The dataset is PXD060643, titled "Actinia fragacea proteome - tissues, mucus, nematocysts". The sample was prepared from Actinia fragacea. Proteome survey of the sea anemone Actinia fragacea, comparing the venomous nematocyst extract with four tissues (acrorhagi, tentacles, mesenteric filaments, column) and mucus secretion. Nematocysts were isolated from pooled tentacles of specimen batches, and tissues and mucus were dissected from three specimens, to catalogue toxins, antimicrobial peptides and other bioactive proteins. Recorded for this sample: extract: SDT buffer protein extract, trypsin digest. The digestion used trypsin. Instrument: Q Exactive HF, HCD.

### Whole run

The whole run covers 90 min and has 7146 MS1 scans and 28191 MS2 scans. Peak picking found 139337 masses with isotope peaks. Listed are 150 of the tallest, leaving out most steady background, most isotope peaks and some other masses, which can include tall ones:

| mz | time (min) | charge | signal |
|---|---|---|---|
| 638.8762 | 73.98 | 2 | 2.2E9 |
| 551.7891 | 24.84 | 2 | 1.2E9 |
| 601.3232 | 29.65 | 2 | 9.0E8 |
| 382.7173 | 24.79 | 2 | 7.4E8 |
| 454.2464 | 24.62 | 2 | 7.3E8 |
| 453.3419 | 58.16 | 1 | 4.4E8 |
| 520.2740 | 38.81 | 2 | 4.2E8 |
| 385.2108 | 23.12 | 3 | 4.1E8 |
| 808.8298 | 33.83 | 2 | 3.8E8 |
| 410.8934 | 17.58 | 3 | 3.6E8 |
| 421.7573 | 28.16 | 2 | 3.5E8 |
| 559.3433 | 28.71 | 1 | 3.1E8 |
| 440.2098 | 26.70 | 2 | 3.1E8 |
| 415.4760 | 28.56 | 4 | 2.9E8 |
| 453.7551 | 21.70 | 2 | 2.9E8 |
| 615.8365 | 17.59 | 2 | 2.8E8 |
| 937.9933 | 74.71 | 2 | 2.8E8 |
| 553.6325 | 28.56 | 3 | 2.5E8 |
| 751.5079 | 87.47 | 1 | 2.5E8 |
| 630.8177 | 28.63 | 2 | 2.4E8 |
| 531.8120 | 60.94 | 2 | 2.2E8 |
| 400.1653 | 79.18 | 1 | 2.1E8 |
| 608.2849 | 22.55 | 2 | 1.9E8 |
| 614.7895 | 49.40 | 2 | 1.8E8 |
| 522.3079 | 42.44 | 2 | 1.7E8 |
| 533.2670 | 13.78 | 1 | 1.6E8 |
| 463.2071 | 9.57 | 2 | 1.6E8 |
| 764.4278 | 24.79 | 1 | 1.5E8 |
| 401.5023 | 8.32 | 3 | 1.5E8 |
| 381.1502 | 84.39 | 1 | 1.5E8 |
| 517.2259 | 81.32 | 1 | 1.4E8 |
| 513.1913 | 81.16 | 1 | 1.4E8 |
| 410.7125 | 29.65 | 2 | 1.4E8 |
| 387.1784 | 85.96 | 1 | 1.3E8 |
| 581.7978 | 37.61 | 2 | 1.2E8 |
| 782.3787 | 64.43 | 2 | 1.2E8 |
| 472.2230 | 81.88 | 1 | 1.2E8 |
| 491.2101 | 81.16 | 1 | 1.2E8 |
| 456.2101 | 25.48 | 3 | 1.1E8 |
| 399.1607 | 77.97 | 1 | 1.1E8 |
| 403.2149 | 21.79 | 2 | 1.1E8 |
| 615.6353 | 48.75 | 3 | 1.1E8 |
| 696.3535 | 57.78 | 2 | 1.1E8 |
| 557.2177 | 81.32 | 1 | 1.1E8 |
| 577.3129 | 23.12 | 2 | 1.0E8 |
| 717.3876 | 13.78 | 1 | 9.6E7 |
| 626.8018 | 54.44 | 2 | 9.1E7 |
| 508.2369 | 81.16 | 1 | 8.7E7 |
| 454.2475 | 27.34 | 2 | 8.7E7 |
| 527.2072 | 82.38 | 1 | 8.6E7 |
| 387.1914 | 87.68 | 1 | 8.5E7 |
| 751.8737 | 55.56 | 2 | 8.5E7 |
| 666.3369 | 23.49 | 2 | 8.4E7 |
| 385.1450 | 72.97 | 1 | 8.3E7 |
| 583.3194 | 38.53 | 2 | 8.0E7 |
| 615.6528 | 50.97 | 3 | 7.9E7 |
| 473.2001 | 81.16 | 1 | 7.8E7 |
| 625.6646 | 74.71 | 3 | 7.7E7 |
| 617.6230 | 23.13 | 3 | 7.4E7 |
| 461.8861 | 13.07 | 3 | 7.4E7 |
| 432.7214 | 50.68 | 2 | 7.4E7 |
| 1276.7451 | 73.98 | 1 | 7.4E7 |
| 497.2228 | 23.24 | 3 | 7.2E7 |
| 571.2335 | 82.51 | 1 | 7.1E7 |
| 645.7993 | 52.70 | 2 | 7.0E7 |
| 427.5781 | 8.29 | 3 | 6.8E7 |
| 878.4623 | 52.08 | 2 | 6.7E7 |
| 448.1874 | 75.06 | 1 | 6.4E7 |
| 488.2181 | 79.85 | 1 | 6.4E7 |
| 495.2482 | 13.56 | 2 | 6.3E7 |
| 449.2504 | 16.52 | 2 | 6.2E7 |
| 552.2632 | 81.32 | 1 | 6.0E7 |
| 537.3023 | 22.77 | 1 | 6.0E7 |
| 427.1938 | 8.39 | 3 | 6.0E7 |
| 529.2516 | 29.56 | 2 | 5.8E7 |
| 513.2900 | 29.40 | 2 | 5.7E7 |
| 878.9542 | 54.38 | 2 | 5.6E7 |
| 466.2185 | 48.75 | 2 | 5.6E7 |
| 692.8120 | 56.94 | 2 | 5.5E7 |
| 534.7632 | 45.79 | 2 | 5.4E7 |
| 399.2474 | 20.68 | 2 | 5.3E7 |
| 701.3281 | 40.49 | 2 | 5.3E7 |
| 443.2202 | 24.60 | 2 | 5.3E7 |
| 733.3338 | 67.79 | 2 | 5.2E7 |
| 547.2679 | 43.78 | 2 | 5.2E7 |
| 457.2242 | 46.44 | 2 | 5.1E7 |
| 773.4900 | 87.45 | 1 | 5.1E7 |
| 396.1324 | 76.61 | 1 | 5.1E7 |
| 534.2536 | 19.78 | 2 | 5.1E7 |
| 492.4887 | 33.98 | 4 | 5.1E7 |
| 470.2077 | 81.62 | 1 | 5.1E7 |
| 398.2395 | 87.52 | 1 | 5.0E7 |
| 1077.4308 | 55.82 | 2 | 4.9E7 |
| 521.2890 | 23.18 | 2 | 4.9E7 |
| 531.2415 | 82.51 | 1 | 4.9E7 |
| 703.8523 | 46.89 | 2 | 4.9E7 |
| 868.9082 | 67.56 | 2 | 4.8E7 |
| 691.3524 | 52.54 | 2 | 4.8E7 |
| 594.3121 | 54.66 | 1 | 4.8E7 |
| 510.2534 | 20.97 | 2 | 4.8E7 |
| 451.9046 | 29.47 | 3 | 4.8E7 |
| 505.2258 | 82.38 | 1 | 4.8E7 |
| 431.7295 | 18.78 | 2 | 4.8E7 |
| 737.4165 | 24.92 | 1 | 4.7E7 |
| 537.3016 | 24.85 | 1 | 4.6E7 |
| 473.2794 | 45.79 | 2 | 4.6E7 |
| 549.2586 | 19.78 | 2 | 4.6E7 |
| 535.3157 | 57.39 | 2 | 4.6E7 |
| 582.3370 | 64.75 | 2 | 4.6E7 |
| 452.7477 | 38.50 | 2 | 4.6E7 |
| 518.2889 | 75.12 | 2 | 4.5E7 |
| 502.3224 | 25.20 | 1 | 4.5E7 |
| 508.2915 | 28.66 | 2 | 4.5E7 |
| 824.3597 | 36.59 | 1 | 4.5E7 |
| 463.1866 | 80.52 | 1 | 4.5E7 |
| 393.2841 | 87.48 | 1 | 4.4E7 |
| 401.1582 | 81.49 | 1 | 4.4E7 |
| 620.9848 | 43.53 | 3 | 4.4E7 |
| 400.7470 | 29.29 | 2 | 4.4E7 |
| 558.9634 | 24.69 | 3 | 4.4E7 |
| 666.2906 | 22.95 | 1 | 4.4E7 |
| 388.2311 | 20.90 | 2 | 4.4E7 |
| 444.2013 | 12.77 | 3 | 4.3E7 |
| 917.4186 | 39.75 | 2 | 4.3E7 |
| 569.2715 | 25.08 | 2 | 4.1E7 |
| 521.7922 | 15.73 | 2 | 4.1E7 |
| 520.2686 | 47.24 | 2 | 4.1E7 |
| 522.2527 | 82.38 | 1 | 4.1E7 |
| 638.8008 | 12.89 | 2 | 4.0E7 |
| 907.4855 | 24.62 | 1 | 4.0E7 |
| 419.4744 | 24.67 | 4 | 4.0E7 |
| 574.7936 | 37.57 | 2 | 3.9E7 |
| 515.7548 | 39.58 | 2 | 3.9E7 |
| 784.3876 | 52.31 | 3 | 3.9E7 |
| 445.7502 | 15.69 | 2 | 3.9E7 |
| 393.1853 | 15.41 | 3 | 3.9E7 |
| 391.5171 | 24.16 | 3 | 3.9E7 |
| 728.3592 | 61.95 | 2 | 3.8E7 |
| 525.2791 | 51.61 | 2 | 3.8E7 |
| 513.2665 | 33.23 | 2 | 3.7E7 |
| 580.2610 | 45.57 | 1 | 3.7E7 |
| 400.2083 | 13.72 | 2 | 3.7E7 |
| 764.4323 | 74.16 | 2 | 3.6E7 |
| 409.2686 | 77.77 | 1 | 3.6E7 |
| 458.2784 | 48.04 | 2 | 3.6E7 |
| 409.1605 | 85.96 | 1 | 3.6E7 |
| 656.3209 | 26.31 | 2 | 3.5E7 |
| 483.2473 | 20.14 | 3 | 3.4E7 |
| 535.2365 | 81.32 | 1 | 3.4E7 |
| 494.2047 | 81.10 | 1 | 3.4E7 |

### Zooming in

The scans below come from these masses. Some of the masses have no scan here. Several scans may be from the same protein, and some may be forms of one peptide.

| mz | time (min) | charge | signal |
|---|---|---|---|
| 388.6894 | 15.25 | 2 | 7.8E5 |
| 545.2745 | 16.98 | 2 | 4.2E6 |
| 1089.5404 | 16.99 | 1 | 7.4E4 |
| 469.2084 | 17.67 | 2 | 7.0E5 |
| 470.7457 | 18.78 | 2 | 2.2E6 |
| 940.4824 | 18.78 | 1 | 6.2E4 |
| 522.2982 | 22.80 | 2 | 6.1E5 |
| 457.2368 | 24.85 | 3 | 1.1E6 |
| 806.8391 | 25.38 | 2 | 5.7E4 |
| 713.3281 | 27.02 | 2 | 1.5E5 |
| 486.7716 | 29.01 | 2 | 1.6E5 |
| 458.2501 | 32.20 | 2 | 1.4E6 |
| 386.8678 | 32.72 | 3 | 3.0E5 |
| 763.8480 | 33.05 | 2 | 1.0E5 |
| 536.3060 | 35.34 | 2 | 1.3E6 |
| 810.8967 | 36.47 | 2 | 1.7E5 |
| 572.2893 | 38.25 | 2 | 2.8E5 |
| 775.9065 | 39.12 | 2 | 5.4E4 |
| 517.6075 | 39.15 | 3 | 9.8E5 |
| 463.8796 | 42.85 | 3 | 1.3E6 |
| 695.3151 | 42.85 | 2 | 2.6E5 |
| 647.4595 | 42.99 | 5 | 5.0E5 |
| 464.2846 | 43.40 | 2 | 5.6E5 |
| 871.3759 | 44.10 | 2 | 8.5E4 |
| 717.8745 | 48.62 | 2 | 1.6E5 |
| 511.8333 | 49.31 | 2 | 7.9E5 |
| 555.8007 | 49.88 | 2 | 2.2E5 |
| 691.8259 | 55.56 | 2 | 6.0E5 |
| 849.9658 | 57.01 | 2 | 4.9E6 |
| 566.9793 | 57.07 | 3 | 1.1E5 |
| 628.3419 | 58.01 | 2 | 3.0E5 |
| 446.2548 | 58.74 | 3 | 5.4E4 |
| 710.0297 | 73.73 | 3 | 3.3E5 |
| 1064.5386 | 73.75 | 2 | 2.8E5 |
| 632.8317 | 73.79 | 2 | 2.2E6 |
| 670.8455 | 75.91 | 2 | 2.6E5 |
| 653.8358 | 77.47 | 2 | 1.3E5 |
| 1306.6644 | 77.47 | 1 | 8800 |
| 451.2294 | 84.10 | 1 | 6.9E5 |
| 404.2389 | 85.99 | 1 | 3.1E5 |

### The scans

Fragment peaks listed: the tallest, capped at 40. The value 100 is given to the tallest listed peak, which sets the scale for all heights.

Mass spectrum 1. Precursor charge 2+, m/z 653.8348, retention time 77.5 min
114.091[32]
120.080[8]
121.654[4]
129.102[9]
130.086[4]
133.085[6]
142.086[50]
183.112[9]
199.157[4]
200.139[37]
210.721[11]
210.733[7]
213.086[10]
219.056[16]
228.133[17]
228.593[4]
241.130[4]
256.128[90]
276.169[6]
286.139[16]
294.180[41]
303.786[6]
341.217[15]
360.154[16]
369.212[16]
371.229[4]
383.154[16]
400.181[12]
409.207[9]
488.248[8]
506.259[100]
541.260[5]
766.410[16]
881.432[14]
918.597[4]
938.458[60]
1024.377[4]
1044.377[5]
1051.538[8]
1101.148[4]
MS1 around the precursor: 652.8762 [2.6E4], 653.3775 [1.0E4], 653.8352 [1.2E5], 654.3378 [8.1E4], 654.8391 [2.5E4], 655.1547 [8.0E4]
Putative peptide: (+42.01)-VNLGDIFPDFK
Assignment confidence: confident
Protein: Peroxiredoxin-6-like (LOC116304834, A0A6P8IU89, Actinia tenebrosa)
Peak labels: 114.091 (a1); 120.080 (F immonium); 129.102 (y1-H2O); 130.086 (y1-NH3); 142.086 (b1); 213.086 (PD internal); 228.133 (a2); 256.128 (b2); 276.169 (y2-H2O); 286.139 (LGD internal); 294.180 (y2); 341.217 (a3); 360.154 (FPD internal); 369.212 (b3); 400.181 (NLGD internal); 409.207 (y3); 488.248 (y4-H2O); 506.259 (y4); 541.260 (b5); 766.410 (y6); 881.432 (y7); 938.458 (y8); 1051.538 (y9)

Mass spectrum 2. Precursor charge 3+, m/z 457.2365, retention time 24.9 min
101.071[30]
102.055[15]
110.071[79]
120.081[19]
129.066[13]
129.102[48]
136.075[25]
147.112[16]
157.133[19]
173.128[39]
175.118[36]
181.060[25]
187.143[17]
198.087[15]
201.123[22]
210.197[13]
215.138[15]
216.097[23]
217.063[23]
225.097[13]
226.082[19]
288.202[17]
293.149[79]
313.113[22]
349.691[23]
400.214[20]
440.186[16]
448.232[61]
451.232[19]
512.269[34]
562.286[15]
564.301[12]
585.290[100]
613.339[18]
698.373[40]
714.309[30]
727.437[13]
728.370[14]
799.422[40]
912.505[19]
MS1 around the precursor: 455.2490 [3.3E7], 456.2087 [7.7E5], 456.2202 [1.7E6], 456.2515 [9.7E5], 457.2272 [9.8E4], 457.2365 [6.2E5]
Putative peptide: QNSQLTLHC(+57.02)LR
Assignment confidence: confident
Protein: Cholinesterase 1-like (LOC116287350, A0A6P8HBL6, Actinia tenebrosa)
Peak labels: 101.071 (a1); 110.071 (H immonium); 175.118 (y1); 187.143 (LT-CO internal); 198.087 (SQ-H2O internal); 215.138 (LT internal); 216.097 (SQ internal); 225.097 (b2-H2O); 226.082 (b2-NH3); 288.202 (y2); 293.149 (y4 2+); 313.113 (b3-NH3); 349.691 (y5 2+); 400.214 (y6 2+); 440.186 (b4-H2O); 448.232 (y3); 451.232 (p-H2O 3+); 512.269 (y8-NH3 2+); 564.301 (y9 2+); 585.290 (y4); 698.373 (y5); 799.422 (y6); 912.505 (y7)

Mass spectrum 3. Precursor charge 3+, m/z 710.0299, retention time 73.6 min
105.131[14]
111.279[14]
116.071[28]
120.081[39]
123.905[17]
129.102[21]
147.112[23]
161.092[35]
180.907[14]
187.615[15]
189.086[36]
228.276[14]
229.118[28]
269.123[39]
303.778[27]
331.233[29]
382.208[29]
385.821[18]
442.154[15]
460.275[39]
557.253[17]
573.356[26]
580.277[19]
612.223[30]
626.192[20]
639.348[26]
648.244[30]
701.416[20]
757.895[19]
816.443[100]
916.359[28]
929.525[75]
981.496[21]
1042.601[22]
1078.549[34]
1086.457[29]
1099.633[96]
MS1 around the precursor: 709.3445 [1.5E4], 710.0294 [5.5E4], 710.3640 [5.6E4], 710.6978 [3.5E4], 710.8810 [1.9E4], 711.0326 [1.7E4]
Putative peptide: STGDSEAPGNLGLLDQIEALK
Assignment confidence: confident
Protein: Cholinesterase 1-like (LOC116287350, A0A6P8HBL6, Actinia tenebrosa)
Peak labels: 129.102 (y1-H2O); 147.112 (y1); 161.092 (a2); 189.086 (b2); 229.118 (LD internal); 269.123 (PGN internal); 331.233 (y3); 382.208 (PGNL internal); 460.275 (y4); 573.356 (y5); 648.244 (b7); 701.416 (y6); 816.443 (y7); 916.359 (b10); 929.525 (y8); 1042.601 (y9); 1086.457 (b12); 1099.633 (y10)

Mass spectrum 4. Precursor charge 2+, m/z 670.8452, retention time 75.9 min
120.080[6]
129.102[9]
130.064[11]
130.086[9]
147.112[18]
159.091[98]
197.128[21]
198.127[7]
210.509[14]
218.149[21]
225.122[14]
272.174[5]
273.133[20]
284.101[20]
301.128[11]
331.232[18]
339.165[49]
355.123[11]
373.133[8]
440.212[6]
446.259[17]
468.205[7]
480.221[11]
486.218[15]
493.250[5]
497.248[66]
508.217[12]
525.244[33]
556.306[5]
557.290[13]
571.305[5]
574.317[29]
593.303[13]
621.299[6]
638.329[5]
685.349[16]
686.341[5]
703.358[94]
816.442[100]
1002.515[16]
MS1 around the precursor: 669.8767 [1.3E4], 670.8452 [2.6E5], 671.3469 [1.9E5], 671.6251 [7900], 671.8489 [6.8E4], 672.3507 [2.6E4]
Putative peptide: (-17.03)-QLNWLEQDLAK
Assignment confidence: confident
Protein: Purple acid phosphatase (LOC116307841, A0A6P8J307, Actinia tenebrosa)
Peak labels: 129.102 (y1-H2O); 130.086 (y1-NH3); 147.112 (y1); 159.091 (W immonium); 197.128 (a2); 218.149 (y2); 225.122 (b2); 273.133 (NW-CO internal); 301.128 (NW internal); 331.232 (y3); 339.165 (b3); 355.123 (EQD-H2O internal); 373.133 (EQD internal); 446.259 (y4); 486.218 (LEQD internal); 493.250 (y8-NH3 2+); 497.248 (a4); 508.217 (b4-NH3); 525.244 (b4); 556.306 (y5-H2O); 557.290 (y5-NH3); 574.317 (y5); 621.299 (b5-NH3); 638.329 (b5); 685.349 (y6-H2O); 703.358 (y6); 816.442 (y7); 1002.515 (y8)

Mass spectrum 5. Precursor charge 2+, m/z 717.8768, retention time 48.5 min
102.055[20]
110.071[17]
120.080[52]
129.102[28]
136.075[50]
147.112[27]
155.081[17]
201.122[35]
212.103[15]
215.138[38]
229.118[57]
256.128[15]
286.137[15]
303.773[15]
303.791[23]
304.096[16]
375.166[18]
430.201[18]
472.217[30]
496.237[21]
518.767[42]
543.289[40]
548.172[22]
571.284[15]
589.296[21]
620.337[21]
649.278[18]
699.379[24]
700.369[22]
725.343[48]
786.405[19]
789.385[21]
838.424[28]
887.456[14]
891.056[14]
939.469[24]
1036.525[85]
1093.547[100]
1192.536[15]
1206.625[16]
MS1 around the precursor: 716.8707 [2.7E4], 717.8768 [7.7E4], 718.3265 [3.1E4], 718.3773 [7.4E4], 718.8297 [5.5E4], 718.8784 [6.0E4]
Putative peptide: LDLGPTLTQEGYK
Assignment confidence: confident
Protein: Glucosylceramidase (LOC116297471, A0A6P8I1B8, Actinia tenebrosa)
Peak labels: 102.055 (E immonium); 129.102 (y1-H2O); 136.075 (Y immonium); 147.112 (y1); 155.081 (GP internal); 201.122 (a2); 215.138 (TL internal); 229.118 (b2); 256.128 (GPT internal); 286.137 (DLG internal); 496.237 (y4); 518.767 (y9 2+); 725.343 (y6); 838.424 (y7); 939.469 (y8); 1036.525 (y9); 1093.547 (y10); 1206.625 (y11)

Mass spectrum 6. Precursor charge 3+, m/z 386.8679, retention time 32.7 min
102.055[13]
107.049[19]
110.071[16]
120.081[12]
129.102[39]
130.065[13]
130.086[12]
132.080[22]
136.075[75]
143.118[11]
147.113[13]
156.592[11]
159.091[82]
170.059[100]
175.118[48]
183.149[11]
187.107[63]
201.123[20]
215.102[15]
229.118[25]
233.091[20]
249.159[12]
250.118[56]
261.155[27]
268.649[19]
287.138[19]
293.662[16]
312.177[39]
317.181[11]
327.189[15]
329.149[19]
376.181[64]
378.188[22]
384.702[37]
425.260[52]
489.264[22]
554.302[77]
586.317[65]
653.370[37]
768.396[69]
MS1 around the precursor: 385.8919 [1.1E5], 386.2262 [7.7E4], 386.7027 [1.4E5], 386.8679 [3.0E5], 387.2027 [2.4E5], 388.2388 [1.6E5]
Putative peptide: NYIDVE(+14.02)VHR
Assignment confidence: tentative
Protein: monoamine oxidase (LOC116294613, A0A6P8HP11, Actinia tenebrosa), if the peptide is right
Peak labels: 110.071 (H immonium); 136.075 (Y immonium); 156.592 (y2 2+); 175.118 (y1); 250.118 (a2); 268.649 (y4-H2O 2+); 312.177 (y2); 327.189 (y5 2+); 384.702 (y6 2+); 554.302 (y4); 653.370 (y5); 768.396 (y6)

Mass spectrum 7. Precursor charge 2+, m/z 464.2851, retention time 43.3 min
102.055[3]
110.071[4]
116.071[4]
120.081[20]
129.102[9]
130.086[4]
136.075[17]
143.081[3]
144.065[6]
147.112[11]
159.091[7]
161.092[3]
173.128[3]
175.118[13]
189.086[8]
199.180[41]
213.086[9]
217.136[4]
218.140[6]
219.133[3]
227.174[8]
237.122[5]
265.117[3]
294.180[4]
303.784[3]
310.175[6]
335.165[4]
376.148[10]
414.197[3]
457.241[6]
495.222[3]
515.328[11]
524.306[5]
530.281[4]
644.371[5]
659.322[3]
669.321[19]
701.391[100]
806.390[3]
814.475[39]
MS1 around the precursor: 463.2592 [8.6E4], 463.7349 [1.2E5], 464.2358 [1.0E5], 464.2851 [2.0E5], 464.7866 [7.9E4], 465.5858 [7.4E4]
Putative peptide: ILGENLIR
Assignment confidence: confident
Protein: Dipeptidase (LOC116300606, A0A6P8IF70, Actinia tenebrosa)
Peak labels: 102.055 (E immonium); 175.118 (y1); 199.180 (a2); 227.174 (b2); 414.197 (LGEN internal); 515.328 (y4); 644.371 (y5); 701.391 (y6); 814.475 (y7)

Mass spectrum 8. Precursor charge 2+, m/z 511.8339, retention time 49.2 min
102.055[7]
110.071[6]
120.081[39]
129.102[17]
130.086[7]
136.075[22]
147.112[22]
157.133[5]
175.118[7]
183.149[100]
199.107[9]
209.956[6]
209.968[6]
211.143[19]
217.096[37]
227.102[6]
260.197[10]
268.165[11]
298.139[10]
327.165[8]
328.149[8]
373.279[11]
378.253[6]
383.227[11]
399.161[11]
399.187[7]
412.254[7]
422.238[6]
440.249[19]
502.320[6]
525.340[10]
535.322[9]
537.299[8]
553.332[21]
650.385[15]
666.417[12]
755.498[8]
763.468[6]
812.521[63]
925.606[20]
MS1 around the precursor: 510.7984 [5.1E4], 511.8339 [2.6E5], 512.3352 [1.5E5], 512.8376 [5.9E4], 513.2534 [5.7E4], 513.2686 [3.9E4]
Putative peptide: PLGPTAIILK
Assignment confidence: confident
Protein: Tenascin-like (LOC116304725, A0A6P8IWC6, Actinia tenebrosa)
Peak labels: 129.102 (y1-H2O); 130.086 (y1-NH3); 147.112 (y1); 183.149 (a2); 199.107 (PT internal); 211.143 (b2); 260.197 (y2); 268.165 (b3); 327.165 (GPTA internal); 373.279 (y3); 378.253 (y7 2+); 383.227 (PTAI internal); 537.299 (b6); 650.385 (b7); 755.498 (y7); 763.468 (b8); 812.521 (y8); 925.606 (y9)

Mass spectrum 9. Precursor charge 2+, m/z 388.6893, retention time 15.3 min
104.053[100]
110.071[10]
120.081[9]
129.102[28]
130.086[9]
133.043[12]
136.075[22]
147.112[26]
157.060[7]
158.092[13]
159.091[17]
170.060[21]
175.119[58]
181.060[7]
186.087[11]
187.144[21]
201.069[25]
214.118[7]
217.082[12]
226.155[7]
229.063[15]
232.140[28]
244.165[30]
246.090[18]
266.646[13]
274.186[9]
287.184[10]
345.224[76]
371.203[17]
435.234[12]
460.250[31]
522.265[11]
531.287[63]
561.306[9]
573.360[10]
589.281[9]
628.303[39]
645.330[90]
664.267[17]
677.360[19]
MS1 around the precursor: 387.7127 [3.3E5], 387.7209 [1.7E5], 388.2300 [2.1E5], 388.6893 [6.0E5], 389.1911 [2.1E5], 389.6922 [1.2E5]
Putative peptide: MNADLGR
Assignment confidence: confident
Protein: Uncharacterized protein LOC116291892 isoform X2 (LOC116291892, A0A6P8HJE1, Actinia tenebrosa)
Peak labels: 104.053 (M immonium); 158.092 (y1-NH3); 175.119 (y1); 186.087 (NA internal); 229.063 (b2-NH3); 232.140 (y2); 246.090 (b2); 345.224 (y3); 460.250 (y4); 531.287 (y5); 628.303 (y6-NH3); 645.330 (y6)

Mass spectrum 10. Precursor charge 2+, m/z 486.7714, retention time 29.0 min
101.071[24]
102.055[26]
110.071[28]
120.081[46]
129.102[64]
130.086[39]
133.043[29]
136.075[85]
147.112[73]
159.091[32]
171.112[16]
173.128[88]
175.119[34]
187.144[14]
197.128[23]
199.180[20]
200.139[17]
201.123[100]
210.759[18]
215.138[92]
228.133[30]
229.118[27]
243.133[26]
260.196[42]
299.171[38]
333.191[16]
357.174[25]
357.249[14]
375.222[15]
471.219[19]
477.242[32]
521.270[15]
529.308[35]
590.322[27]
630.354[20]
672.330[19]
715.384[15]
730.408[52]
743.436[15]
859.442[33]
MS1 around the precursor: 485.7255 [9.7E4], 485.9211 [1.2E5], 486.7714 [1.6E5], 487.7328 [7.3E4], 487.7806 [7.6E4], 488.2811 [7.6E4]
Putative peptide: LENLQDIK
Assignment confidence: fairly confident
Protein: MICOS complex subunit MIC19-like (LOC116301445, A0A6P8IIK0, Actinia tenebrosa)
Peak labels: 101.071 (Q immonium); 102.055 (E immonium); 129.102 (y1-H2O); 130.086 (y1-NH3); 147.112 (y1); 215.138 (a2); 243.133 (b2); 260.196 (y2); 357.174 (b3); 375.222 (y3); 471.219 (NLQD internal); 730.408 (y6); 859.442 (y7)

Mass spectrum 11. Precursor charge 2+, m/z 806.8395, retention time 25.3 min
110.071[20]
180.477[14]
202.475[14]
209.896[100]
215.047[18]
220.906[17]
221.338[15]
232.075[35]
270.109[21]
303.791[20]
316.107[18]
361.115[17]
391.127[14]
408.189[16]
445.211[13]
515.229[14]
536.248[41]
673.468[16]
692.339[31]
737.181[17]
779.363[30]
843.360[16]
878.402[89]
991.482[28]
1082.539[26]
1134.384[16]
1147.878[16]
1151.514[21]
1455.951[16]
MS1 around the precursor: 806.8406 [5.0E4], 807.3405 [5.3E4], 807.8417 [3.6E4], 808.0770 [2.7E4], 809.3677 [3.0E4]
Putative peptide: AC(+57.02)ETC(+57.02)IGEGVGAC(+57.02)TK
Assignment confidence: confident
Protein: Cysteine-rich with EGF-like domain protein 2 isoform X1 (LOC116304900, A0A6P8IU30, Actinia tenebrosa)
Peak labels: 232.075 (b2); 361.115 (b3); 391.127 (C(+57.02)ET internal); 408.189 (y3); 536.248 (y5); 692.339 (y7); 878.402 (y9); 991.482 (y10); 1151.514 (y11)

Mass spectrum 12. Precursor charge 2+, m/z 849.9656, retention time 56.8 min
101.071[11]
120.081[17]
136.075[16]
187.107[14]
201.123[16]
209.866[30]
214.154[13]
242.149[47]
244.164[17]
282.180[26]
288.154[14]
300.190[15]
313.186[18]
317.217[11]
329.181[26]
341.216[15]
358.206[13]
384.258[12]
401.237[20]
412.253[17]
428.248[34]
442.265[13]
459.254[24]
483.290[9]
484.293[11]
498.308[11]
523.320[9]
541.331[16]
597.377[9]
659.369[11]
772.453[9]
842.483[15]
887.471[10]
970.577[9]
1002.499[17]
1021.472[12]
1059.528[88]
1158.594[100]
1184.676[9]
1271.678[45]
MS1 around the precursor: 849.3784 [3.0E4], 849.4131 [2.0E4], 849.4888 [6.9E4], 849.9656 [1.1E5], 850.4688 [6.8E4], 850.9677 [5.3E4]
Putative peptide: VSIQIVGDDLTVTNPK
Assignment confidence: confident
Protein: Enolase (LOC116297526, A0A6P8I1G4, Actinia tenebrosa)
Peak labels: 101.071 (Q immonium); 187.107 (b2); 201.123 (SI internal); 214.154 (IQ-CO internal); 242.149 (IQ internal); 244.164 (y2); 282.180 (b3-H2O); 300.190 (b3); 329.181 (SIQ internal); 341.216 (QIV internal); 358.206 (y3); 428.248 (b4); 442.265 (SIQI internal); 459.254 (y4); 523.320 (b5-H2O); 541.331 (b5); 659.369 (y6); 772.453 (y7); 887.471 (y8); 1002.499 (y9); 1059.528 (y10); 1158.594 (y11); 1271.678 (y12)

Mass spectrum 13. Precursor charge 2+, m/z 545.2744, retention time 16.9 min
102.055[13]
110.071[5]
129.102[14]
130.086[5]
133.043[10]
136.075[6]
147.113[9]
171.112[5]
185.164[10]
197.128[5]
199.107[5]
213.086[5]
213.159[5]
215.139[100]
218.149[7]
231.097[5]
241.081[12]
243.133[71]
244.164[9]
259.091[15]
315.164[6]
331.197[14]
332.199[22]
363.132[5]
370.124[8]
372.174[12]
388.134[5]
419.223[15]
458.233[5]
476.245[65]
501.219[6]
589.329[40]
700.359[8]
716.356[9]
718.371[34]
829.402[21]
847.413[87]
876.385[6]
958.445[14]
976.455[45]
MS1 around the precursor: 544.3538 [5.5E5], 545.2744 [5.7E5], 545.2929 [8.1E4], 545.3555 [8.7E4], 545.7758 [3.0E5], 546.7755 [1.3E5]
Putative peptide: IEEELGSNAK
Assignment confidence: confident
Protein: Enolase (LOC116297526, A0A6P8I1G4, Actinia tenebrosa)
Peak labels: 102.055 (E immonium); 129.102 (y1-H2O); 130.086 (y1-NH3); 147.113 (y1); 171.112 (LG internal); 215.139 (a2); 218.149 (y2); 231.097 (EE-CO internal); 241.081 (EE-H2O internal); 243.133 (b2); 259.091 (EE internal); 315.164 (y3-NH3); 370.124 (EEE-H2O internal); 372.174 (b3); 388.134 (EEE internal); 419.223 (y4); 458.233 (y5-H2O); 476.245 (y5); 501.219 (b4); 589.329 (y6); 700.359 (y7-H2O); 718.371 (y7); 829.402 (y8-H2O); 847.413 (y8); 958.445 (y9-H2O); 976.455 (y9)

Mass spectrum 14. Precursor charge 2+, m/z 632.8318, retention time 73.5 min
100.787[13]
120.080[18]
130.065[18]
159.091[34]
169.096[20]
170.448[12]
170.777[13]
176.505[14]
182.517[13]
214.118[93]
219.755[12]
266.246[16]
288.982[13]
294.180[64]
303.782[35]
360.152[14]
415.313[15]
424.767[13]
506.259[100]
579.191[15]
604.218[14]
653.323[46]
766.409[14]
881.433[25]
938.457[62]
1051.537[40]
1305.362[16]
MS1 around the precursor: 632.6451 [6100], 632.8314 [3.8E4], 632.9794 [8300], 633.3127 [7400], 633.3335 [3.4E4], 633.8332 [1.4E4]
Compared with scan 1, this peptide measures about 42.01 Da lighter. Shared peaks include scan 1's y2, y4, y6, y7, y8 and y9. Shifted by that mass: scan 1's b2 to 214.118.
Putative peptide: VNLGDIFPDFK
Assignment confidence: confident
Protein: Peroxiredoxin-6-like (LOC116304834, A0A6P8IU89, Actinia tenebrosa)
Peak labels: 120.080 (F immonium); 214.118 (b2); 294.180 (y2); 360.152 (FPD internal); 506.259 (y4); 653.323 (y5); 766.409 (y6); 881.433 (y7); 938.457 (y8); 1051.537 (y9)

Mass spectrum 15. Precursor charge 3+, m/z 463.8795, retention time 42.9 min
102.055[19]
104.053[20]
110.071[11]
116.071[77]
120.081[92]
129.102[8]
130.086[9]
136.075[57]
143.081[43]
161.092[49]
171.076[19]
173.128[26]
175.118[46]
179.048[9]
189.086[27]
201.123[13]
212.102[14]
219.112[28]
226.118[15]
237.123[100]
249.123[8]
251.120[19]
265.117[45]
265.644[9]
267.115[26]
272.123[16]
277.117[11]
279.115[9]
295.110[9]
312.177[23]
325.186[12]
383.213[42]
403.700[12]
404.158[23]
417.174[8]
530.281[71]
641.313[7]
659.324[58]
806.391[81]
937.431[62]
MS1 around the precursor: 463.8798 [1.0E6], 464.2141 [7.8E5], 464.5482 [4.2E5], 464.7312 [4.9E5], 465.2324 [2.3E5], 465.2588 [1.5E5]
Putative peptide: STTYMFEFAHR
Assignment confidence: confident
Protein: Cholinesterase 1-like (LOC116287350, A0A6P8HBL6, Actinia tenebrosa)
Peak labels: 102.055 (E immonium); 104.053 (M immonium); 110.071 (H immonium); 120.081 (F immonium); 136.075 (Y immonium); 161.092 (a2); 171.076 (b2-H2O); 175.118 (y1); 189.086 (b2); 219.112 (FA internal); 237.123 (TY-CO internal); 249.123 (FE-CO internal); 251.120 (MF-CO internal); 265.117 (TY internal); 265.644 (y4 2+); 267.115 (YM-CO internal); 272.123 (b3-H2O); 277.117 (FE internal); 279.115 (MF internal); 295.110 (YM internal); 312.177 (y2); 383.213 (y3); 403.700 (y6 2+); 530.281 (y4); 641.313 (y5-H2O); 659.324 (y5); 806.391 (y6); 937.431 (y7)

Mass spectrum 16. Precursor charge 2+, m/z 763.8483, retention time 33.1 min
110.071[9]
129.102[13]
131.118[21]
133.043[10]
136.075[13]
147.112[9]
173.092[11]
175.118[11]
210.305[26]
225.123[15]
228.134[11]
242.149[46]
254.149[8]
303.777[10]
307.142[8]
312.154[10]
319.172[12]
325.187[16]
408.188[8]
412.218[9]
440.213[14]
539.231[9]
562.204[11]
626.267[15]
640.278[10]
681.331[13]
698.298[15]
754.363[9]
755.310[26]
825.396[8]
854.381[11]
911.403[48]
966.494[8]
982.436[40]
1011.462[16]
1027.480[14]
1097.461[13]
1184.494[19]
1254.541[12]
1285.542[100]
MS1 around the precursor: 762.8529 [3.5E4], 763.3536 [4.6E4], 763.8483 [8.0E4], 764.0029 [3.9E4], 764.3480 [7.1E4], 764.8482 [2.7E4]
Putative peptide: IQTSDAGVEC(+57.02)FGSR
Assignment confidence: confident
Protein: Uncharacterized protein LOC116287234 (LOC116287234, A0A6P8H2T2, Actinia tenebrosa)
Peak labels: 133.043 (C(cam) immonium); 175.118 (y1); 225.123 (b2-NH3); 228.134 (AGV internal); 242.149 (b2); 319.172 (y3); 325.187 (b3-H2O); 412.218 (b4-H2O); 626.267 (y5); 698.298 (y13-H2O 2+); 754.363 (b8-H2O); 755.310 (y6); 854.381 (y7); 911.403 (y8); 982.436 (y9); 1097.461 (y10); 1184.494 (y11); 1285.542 (y12)

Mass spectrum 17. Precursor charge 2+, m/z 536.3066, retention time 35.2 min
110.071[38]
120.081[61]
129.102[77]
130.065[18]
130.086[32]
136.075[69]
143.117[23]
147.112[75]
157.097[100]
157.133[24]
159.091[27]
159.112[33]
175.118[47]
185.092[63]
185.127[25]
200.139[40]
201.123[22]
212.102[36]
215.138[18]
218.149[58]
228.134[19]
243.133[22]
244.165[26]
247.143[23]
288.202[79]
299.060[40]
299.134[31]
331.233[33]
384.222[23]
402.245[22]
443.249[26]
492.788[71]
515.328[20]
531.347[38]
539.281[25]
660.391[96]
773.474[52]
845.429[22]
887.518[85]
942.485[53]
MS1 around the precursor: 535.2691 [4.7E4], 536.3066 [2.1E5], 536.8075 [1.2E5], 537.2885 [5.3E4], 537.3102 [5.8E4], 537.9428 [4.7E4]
Putative peptide: SPNIETVIAK
Assignment confidence: confident
Protein: Alpha-adducin-like (LOC116291292, A0A6P8HNR1, Actinia tenebrosa)
Peak labels: 129.102 (y1-H2O); 130.086 (y1-NH3); 147.112 (y1); 157.097 (a2); 157.133 (IA-CO internal); 185.092 (b2); 185.127 (IA internal); 200.139 (y2-H2O); 201.123 (y2-NH3); 212.102 (PN internal); 215.138 (IE-CO internal); 218.149 (y2); 228.134 (NI internal); 243.133 (IE internal); 299.134 (b3); 331.233 (y3); 443.249 (IETV internal); 492.788 (y9 2+); 531.347 (y5); 660.391 (y6); 773.474 (y7); 887.518 (y8)

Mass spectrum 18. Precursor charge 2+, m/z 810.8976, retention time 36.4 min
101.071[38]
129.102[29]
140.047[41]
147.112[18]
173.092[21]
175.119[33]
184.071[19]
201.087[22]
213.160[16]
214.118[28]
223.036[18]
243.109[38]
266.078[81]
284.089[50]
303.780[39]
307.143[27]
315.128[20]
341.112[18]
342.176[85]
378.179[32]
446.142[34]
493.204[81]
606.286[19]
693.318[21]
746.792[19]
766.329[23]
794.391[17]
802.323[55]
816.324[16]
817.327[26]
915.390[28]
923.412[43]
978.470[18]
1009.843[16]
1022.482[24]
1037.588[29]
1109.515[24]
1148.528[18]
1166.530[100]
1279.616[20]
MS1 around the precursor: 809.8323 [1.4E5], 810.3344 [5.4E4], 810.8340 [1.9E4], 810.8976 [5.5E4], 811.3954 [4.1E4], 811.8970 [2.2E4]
Putative peptide: VNQIGSVTESIN(+0.98)AC(+57.02)K
Assignment confidence: confident
Protein: Enolase (LOC116297526, A0A6P8I1G4, Actinia tenebrosa)
Peak labels: 101.071 (Q immonium); 129.102 (y1-H2O); 147.112 (y1); 214.118 (b2); 243.109 (NQ internal); 307.143 (y2); 342.176 (b3); 378.179 (y3); 493.204 (y4); 606.286 (y5); 693.318 (y6); 923.412 (y8); 1022.482 (y9); 1109.515 (y10); 1148.528 (y11-H2O); 1166.530 (y11); 1279.616 (y12)

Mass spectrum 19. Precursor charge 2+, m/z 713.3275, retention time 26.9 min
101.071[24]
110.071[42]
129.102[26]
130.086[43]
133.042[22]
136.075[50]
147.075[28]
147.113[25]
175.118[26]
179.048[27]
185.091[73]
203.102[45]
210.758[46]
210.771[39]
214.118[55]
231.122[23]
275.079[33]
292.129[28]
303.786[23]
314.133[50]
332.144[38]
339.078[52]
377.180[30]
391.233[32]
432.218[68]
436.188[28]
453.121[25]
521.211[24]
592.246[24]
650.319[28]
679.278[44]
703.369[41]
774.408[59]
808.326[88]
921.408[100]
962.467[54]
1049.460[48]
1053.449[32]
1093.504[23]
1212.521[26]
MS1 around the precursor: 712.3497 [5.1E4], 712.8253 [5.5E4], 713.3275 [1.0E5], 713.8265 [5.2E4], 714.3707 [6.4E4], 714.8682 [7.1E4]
Putative peptide: TTEMGMATAVGNNK as its M+1 isotope
Assignment confidence: confident
Protein: Uncharacterized protein LOC116291892 isoform X2 (LOC116291892, A0A6P8HJE1, Actinia tenebrosa)
Peak labels: 129.102 (y1-H2O); 130.086 (y1-NH3); 147.113 (y1); 185.091 (b2-H2O); 203.102 (b2); 314.133 (b3-H2O); 332.144 (b3); 432.218 (y4); 703.369 (y7); 774.408 (y8); 962.467 (y10); 1093.504 (y11)

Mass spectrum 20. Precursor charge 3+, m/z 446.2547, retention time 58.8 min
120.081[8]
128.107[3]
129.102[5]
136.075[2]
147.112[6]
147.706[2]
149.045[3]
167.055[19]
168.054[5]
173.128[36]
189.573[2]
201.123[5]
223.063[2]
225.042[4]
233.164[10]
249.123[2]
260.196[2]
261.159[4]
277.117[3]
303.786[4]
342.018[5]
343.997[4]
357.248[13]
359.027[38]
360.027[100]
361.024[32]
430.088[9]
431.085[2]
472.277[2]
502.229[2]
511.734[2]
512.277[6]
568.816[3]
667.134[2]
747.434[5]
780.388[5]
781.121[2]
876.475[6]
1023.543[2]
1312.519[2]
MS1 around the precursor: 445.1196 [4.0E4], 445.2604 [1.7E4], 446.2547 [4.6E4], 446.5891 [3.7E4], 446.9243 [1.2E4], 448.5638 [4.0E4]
Putative peptide: SILFEFKDPLK
Assignment confidence: confident
Protein: Hemicentin-1-like (LOC116303034, A0A6P8IMS7, Actinia tenebrosa)
Peak labels: 120.081 (F immonium); 129.102 (y1-H2O); 147.112 (y1); 173.128 (a2); 201.123 (b2); 260.196 (y2); 357.248 (y3); 472.277 (y4); 512.277 (y8 2+); 568.816 (y9 2+); 747.434 (y6); 876.475 (y7); 1023.543 (y8)

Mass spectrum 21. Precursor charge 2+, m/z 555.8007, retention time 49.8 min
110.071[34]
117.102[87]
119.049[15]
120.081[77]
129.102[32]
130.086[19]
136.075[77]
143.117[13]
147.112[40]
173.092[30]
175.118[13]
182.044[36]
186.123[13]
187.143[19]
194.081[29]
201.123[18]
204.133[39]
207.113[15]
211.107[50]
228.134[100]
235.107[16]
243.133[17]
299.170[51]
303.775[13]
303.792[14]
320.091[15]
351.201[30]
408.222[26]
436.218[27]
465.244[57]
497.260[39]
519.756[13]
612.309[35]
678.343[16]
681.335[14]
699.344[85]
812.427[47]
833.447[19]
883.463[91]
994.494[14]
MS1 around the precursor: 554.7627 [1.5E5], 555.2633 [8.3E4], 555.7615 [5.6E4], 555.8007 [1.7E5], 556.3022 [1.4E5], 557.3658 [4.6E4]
Putative peptide: VQALSFGGFGK
Assignment confidence: confident
Protein: Tenascin-like (LOC116304725, A0A6P8IWC6, Actinia tenebrosa)
Peak labels: 120.081 (F immonium); 129.102 (y1-H2O); 130.086 (y1-NH3); 147.112 (y1); 186.123 (y2-H2O); 201.123 (LS internal); 204.133 (y2); 207.113 (SF-CO internal); 211.107 (b2-NH3); 228.134 (b2); 235.107 (SF internal); 299.170 (b3); 351.201 (y3); 408.222 (y4); 465.244 (y5); 497.260 (y10-H2O 2+); 612.309 (y6); 681.335 (y7-H2O); 699.344 (y7); 812.427 (y8); 883.463 (y9); 994.494 (y10-NH3)

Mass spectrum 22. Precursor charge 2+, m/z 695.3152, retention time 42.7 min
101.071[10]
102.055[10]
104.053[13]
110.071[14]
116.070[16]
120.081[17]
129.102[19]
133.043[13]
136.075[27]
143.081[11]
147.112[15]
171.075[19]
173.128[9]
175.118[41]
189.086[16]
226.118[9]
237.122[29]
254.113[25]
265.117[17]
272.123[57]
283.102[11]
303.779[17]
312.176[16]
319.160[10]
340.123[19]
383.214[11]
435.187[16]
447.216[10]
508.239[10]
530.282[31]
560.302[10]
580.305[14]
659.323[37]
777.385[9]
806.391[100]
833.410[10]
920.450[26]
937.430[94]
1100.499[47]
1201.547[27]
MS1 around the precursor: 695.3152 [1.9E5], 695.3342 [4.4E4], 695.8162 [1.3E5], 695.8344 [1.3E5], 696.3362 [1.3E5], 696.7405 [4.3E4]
Same neutral mass as scan 15, in a different charge state and at about the same time. Recurring here: that scan's b2, y1, y2, y3, y4, y5, y6 and y7.
Putative peptide: STTYMFEFAHR
Assignment confidence: confident
Protein: Cholinesterase 1-like (LOC116287350, A0A6P8HBL6, Actinia tenebrosa)
Peak labels: 102.055 (E immonium); 104.053 (M immonium); 110.071 (H immonium); 120.081 (F immonium); 136.075 (Y immonium); 171.075 (b2-H2O); 175.118 (y1); 189.086 (b2); 237.122 (TY-CO internal); 265.117 (TY internal); 272.123 (b3-H2O); 312.176 (y2); 383.214 (y3); 435.187 (b4-H2O); 530.282 (y4); 659.323 (y5); 806.391 (y6); 937.430 (y7); 1100.499 (y8); 1201.547 (y9)

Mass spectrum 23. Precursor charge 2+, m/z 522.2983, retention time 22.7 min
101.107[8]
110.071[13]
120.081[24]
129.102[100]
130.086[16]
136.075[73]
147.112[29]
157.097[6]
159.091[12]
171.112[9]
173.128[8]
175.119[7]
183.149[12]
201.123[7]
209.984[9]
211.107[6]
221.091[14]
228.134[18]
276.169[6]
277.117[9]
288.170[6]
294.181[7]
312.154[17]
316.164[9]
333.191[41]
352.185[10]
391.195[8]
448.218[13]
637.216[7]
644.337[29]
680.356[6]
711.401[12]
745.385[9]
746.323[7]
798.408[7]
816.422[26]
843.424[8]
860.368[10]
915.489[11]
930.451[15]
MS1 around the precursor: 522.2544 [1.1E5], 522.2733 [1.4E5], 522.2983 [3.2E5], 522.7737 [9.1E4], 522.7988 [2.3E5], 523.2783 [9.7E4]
Putative peptide: KVATPVDWK
Assignment confidence: confident
Protein: Peroxiredoxin-6-like (LOC116304834, A0A6P8IU89, Actinia tenebrosa)
Peak labels: 101.107 (a1); 129.102 (y1-H2O); 130.086 (y1-NH3); 147.112 (y1); 159.091 (W immonium); 312.154 (PVD internal); 316.164 (y2-NH3); 333.191 (y2); 448.218 (y3); 644.337 (y5); 711.401 (b7); 745.385 (y6); 798.408 (y7-H2O); 816.422 (y7); 915.489 (y8)

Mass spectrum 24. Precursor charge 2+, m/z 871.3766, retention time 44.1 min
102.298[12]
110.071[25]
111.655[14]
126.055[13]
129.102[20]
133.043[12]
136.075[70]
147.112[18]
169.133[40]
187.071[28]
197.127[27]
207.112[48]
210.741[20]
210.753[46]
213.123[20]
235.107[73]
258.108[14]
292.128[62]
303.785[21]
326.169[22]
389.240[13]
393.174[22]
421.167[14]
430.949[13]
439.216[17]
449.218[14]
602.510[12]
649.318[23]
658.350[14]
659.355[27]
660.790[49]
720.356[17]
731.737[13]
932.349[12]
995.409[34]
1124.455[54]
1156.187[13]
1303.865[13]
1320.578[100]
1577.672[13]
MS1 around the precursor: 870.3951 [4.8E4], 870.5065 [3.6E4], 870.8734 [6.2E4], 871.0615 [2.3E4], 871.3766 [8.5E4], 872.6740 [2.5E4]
Putative peptide: YAGEPVEC(+57.02)DAMELEK as its M+1 isotope
Assignment confidence: confident
Protein: Threonine-rich protein-like (LOC116308484, A0A6P8J414, Actinia tenebrosa)
Peak labels: 129.102 (y1-H2O); 133.043 (C(cam) immonium); 136.075 (Y immonium); 147.112 (y1); 169.133 (PV-CO internal); 187.071 (GE internal); 197.127 (PV internal); 207.112 (a2); 235.107 (b2); 258.108 (AGE internal); 292.128 (b3); 326.169 (EPV internal); 389.240 (y3); 393.174 (a4); 421.167 (b4); 649.318 (y5); 660.790 (y11 2+); 720.356 (y6); 995.409 (y8); 1124.455 (y9); 1320.578 (y11); 1577.672 (y14)

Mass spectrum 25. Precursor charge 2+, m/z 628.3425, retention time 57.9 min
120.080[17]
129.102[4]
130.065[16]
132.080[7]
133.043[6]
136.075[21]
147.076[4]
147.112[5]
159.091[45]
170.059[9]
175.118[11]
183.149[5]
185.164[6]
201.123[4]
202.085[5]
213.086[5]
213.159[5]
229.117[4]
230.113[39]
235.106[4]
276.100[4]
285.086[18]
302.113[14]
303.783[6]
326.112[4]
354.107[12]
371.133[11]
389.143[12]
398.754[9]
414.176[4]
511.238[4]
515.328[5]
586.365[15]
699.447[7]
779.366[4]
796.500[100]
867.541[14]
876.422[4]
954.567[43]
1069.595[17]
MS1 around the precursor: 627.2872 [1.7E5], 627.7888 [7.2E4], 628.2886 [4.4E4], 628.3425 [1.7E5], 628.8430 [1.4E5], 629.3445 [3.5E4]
Putative peptide: WDSAPIANIIR
Assignment confidence: confident
Protein: CSC1-like protein ERD4 (LOC116293718, A0A6P8HWT3, Actinia tenebrosa)
Peak labels: 159.091 (W immonium); 175.118 (y1); 302.113 (b2); 371.133 (b3-H2O); 389.143 (b3); 398.754 (y7 2+); 515.328 (y4); 586.365 (y5); 699.447 (y6); 796.500 (y7); 867.541 (y8); 954.567 (y9); 1069.595 (y10)

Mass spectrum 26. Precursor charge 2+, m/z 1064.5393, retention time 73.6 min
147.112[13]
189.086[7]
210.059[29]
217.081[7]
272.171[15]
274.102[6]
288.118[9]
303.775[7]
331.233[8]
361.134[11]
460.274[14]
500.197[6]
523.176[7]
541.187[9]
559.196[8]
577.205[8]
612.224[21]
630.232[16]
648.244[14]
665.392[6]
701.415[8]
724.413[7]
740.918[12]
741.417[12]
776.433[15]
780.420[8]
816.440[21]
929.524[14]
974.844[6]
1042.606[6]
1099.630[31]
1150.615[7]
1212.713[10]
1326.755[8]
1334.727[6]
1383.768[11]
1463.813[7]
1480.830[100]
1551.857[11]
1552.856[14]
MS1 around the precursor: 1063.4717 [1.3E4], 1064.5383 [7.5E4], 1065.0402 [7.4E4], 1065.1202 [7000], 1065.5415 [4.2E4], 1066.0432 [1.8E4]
The same neutral mass as scan 3, at another charge and at about the same time. The peaks in common include scan 3's y1, y3, y4, y6, y7, y8, y9 and y10.
Putative peptide: STGDSEAPGNLGLLDQIEALK
Assignment confidence: confident
Protein: Cholinesterase 1-like (LOC116287350, A0A6P8HBL6, Actinia tenebrosa)
Peak labels: 147.112 (y1); 189.086 (b2); 217.081 (SE internal); 274.102 (TGD internal); 288.118 (SEA internal); 331.233 (y3); 361.134 (b4); 460.274 (y4); 559.196 (b6-H2O); 577.205 (b6); 630.232 (b7-H2O); 648.244 (b7); 701.415 (y6); 740.918 (y14 2+); 741.417 (y14 2+ iso1); 776.433 (y15 2+); 816.440 (y7); 929.524 (y8); 1042.606 (y9); 1099.630 (y10); 1212.713 (y11); 1326.755 (y12); 1383.768 (y13); 1463.813 (y14-NH3); 1480.830 (y14); 1551.857 (y15); 1552.856 (y15 iso1)

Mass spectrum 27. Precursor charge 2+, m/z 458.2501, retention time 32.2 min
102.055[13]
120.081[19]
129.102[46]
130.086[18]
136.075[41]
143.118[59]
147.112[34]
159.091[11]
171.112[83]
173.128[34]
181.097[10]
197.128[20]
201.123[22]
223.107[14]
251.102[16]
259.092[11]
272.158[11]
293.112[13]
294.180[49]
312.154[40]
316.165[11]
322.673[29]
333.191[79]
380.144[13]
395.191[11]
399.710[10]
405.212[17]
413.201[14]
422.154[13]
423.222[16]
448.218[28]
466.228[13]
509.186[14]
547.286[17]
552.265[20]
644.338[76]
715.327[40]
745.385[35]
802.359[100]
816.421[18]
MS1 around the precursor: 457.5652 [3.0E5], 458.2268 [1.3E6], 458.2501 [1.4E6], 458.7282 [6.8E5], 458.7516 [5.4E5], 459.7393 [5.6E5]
Compared with scan 23, the neutral mass is about 128.10 Da lighter. Shared peaks include scan 23's y1, y2, y3, y5, y6 and y7.
Putative peptide: VATPVDWK
Assignment confidence: confident
Protein: Peroxiredoxin-6-like (LOC116304834, A0A6P8IU89, Actinia tenebrosa)
Peak labels: 129.102 (y1-H2O); 130.086 (y1-NH3); 143.118 (a2); 147.112 (y1); 159.091 (W immonium); 171.112 (b2); 197.128 (PV internal); 272.158 (b3); 312.154 (PVD internal); 316.165 (y2-NH3); 322.673 (y5 2+); 333.191 (y2); 399.710 (y7-H2O 2+); 413.201 (TPVD internal); 448.218 (y3); 547.286 (y4); 644.338 (y5); 745.385 (y6); 816.421 (y7)

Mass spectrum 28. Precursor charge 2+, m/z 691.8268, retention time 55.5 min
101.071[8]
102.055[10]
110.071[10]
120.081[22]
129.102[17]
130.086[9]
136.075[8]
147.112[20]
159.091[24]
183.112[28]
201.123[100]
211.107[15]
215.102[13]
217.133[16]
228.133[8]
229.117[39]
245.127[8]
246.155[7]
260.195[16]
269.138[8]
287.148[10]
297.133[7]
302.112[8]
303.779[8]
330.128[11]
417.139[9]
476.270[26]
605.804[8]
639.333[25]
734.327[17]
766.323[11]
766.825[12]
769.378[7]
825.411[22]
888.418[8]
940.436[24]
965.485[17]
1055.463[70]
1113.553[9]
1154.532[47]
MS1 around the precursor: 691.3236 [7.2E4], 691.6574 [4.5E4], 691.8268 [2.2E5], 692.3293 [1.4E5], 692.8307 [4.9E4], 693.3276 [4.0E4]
Putative peptide: EVVDDWYSEIK
Assignment confidence: confident
Protein: Uncharacterized protein LOC116291892 isoform X2 (LOC116291892, A0A6P8HJE1, Actinia tenebrosa)
Peak labels: 102.055 (a1); 129.102 (y1-H2O); 130.086 (y1-NH3); 136.075 (Y immonium); 147.112 (y1); 159.091 (W immonium); 201.123 (a2); 211.107 (b2-H2O); 215.102 (VD internal); 229.117 (b2); 260.195 (y2); 302.112 (DW internal); 330.128 (VDD internal); 417.139 (DDW internal); 476.270 (y4); 639.333 (y5); 825.411 (y6); 940.436 (y7); 1055.463 (y8); 1154.532 (y9)

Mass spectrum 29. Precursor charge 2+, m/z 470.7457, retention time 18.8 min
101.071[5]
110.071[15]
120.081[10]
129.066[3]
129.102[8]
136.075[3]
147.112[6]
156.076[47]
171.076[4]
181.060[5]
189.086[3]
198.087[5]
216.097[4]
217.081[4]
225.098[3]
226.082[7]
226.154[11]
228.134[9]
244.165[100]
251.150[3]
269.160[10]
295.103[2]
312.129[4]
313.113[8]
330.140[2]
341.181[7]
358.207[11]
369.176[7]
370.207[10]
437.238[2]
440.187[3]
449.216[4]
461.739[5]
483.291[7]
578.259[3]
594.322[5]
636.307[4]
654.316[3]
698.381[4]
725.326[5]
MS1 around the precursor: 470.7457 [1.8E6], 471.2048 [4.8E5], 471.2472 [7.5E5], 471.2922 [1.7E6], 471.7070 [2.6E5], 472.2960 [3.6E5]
Relative to scan 2, the neutral mass is about 429.21 Da lighter. Shifted by that mass: that scan's y4 to 156.076 (y1 here), y5 to 269.160 (y2 here), y6 to 370.207 (y3 here), y7 to 483.291 (y4 here).
Putative peptide: QNSQLTLH
Assignment confidence: confident
Protein: Cholinesterase 1-like (LOC116287350, A0A6P8HBL6, Actinia tenebrosa)
Peak labels: 101.071 (a1); 110.071 (H immonium); 156.076 (y1); 198.087 (SQ-H2O internal); 216.097 (SQ internal); 225.098 (b2-H2O); 226.082 (b2-NH3); 251.150 (y2-H2O); 269.160 (y2); 312.129 (b3-H2O); 313.113 (b3-NH3); 330.140 (b3); 341.181 (y6-NH3 2+); 370.207 (y3); 440.187 (b4-H2O); 461.739 (p-H2O 2+); 483.291 (y4); 594.322 (y5-NH3); 654.316 (b6-H2O); 698.381 (y6)

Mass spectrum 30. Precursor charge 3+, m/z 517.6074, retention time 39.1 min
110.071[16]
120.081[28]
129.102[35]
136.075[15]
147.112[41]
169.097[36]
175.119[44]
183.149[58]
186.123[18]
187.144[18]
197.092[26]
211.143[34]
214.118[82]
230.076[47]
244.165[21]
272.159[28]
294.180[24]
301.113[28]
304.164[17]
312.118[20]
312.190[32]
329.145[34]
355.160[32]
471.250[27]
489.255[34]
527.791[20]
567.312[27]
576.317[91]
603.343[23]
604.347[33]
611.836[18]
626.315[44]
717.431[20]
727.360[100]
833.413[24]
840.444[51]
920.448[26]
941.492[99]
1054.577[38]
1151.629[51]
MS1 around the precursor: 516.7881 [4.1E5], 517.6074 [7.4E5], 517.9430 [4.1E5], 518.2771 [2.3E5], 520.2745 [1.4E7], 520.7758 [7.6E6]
Putative peptide: VNDAPLTITHWQR
Assignment confidence: confident
Protein: Uncharacterized protein LOC116291892 isoform X2 (LOC116291892, A0A6P8HJE1, Actinia tenebrosa)
Peak labels: 110.071 (H immonium); 169.097 (AP internal); 175.119 (y1); 183.149 (PL-CO internal); 186.123 (a2); 197.092 (b2-NH3); 211.143 (PL internal); 214.118 (b2); 230.076 (ND internal); 294.180 (PLT-H2O internal); 301.113 (NDA internal); 312.118 (b3-NH3); 312.190 (PLT internal); 329.145 (b3); 471.250 (y7 2+); 489.255 (y3); 527.791 (y8 2+); 567.312 (y9-H2O 2+); 576.317 (y9 2+); 611.836 (y10 2+); 626.315 (y4); 727.360 (y5); 840.444 (y6); 941.492 (y7); 1054.577 (y8); 1151.629 (y9)

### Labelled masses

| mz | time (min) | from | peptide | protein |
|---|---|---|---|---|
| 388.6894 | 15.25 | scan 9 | MNADLGR | Uncharacterized protein LOC116291892 isoform X2 (A0A6P8HJE1) |
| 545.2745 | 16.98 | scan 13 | IEEELGSNAK | Enolase (A0A6P8I1G4) |
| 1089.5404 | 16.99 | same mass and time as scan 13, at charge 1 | IEEELGSNAK | Enolase (A0A6P8I1G4) |
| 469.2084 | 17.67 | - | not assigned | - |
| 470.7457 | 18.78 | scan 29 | QNSQLTLH | Cholinesterase 1-like (A0A6P8HBL6) |
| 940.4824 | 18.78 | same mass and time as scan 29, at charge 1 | QNSQLTLH | Cholinesterase 1-like (A0A6P8HBL6) |
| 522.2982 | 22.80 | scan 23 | KVATPVDWK | Peroxiredoxin-6-like (A0A6P8IU89) |
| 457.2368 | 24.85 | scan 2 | QNSQLTLHC(+57.02)LR | Cholinesterase 1-like (A0A6P8HBL6) |
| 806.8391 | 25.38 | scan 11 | AC(+57.02)ETC(+57.02)IGEGVGAC(+57.02)TK | Cysteine-rich with EGF-like domain protein 2 isoform X1 (A0A6P8IU30) |
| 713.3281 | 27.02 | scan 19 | TTEMGMATAVGNNK as its M+1 isotope | Uncharacterized protein LOC116291892 isoform X2 (A0A6P8HJE1) |
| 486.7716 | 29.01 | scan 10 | LENLQDIK | MICOS complex subunit MIC19-like (A0A6P8IIK0) |
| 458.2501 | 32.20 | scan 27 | VATPVDWK | Peroxiredoxin-6-like (A0A6P8IU89) |
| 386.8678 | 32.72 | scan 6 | NYIDVE(+14.02)VHR (uncertain) | monoamine oxidase (A0A6P8HP11), if the peptide is right |
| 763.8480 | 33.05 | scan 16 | IQTSDAGVEC(+57.02)FGSR | Uncharacterized protein LOC116287234 (A0A6P8H2T2) |
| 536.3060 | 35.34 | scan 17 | SPNIETVIAK | Alpha-adducin-like (A0A6P8HNR1) |
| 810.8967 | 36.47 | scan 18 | VNQIGSVTESIN(+0.98)AC(+57.02)K | Enolase (A0A6P8I1G4) |
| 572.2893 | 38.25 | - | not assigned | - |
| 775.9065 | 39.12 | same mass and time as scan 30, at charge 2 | VNDAPLTITHWQR | Uncharacterized protein LOC116291892 isoform X2 (A0A6P8HJE1) |
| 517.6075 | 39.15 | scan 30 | VNDAPLTITHWQR | Uncharacterized protein LOC116291892 isoform X2 (A0A6P8HJE1) |
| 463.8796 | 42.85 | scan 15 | STTYMFEFAHR | Cholinesterase 1-like (A0A6P8HBL6) |
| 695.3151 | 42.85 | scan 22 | STTYMFEFAHR | Cholinesterase 1-like (A0A6P8HBL6) |
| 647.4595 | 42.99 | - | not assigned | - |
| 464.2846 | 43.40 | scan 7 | ILGENLIR | Dipeptidase (A0A6P8IF70) |
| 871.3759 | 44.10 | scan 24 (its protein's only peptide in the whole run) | YAGEPVEC(+57.02)DAMELEK as its M+1 isotope | Threonine-rich protein-like (A0A6P8J414) (rests on one peptide) |
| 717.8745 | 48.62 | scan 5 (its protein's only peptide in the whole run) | LDLGPTLTQEGYK | Glucosylceramidase (A0A6P8I1B8) (rests on one peptide) |
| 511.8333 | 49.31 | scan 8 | PLGPTAIILK | Tenascin-like (A0A6P8IWC6) |
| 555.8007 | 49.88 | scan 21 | VQALSFGGFGK | Tenascin-like (A0A6P8IWC6) |
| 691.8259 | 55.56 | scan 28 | EVVDDWYSEIK | Uncharacterized protein LOC116291892 isoform X2 (A0A6P8HJE1) |
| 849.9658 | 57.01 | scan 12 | VSIQIVGDDLTVTNPK | Enolase (A0A6P8I1G4) |
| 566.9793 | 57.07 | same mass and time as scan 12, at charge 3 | VSIQIVGDDLTVTNPK | Enolase (A0A6P8I1G4) |
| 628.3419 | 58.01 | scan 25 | WDSAPIANIIR | CSC1-like protein ERD4 (A0A6P8HWT3) |
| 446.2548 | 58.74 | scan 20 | SILFEFKDPLK | Hemicentin-1-like (A0A6P8IMS7) |
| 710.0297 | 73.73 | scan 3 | STGDSEAPGNLGLLDQIEALK | Cholinesterase 1-like (A0A6P8HBL6) |
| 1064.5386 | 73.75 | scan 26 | STGDSEAPGNLGLLDQIEALK | Cholinesterase 1-like (A0A6P8HBL6) |
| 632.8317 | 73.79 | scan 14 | VNLGDIFPDFK | Peroxiredoxin-6-like (A0A6P8IU89) |
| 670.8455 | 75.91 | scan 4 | (-17.03)-QLNWLEQDLAK | Purple acid phosphatase (A0A6P8J307) |
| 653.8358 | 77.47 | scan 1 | (+42.01)-VNLGDIFPDFK | Peroxiredoxin-6-like (A0A6P8IU89) |
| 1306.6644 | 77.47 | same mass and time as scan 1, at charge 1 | (+42.01)-VNLGDIFPDFK | Peroxiredoxin-6-like (A0A6P8IU89) |
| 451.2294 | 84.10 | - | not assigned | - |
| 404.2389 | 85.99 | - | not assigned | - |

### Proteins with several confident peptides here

- Scans 1, 14, 23 and 27: 3 peptides of Peroxiredoxin-6-like (LOC116304834, A0A6P8IU89, Actinia tenebrosa). These scans cover residues 2-12 and 167-175 of its 218 residues.
- Scans 2, 3, 15, 22, 26 and 29: 4 peptides of Cholinesterase 1-like (LOC116287350, A0A6P8HBL6, Actinia tenebrosa). These scans cover residues 185-205, 284-294 and 436-446 of its 601 residues.
- Scans 8 and 21: 2 peptides of Tenascin-like (LOC116304725, A0A6P8IWC6, Actinia tenebrosa). These scans cover residues 204-213 and 267-277 of its 347 residues.
- Scans 9, 19, 28 and 30: 4 peptides of Uncharacterized protein LOC116291892 isoform X2 (LOC116291892, A0A6P8HJE1, Actinia tenebrosa). These scans cover residues 229-235, 272-282, 308-321 and 470-482 of its 925 residues.
- Scans 12, 13 and 18: 3 peptides of Enolase (LOC116297526, A0A6P8I1G4, Actinia tenebrosa). These scans cover residues 358-373, 391-405 and 460-469 of its 480 residues.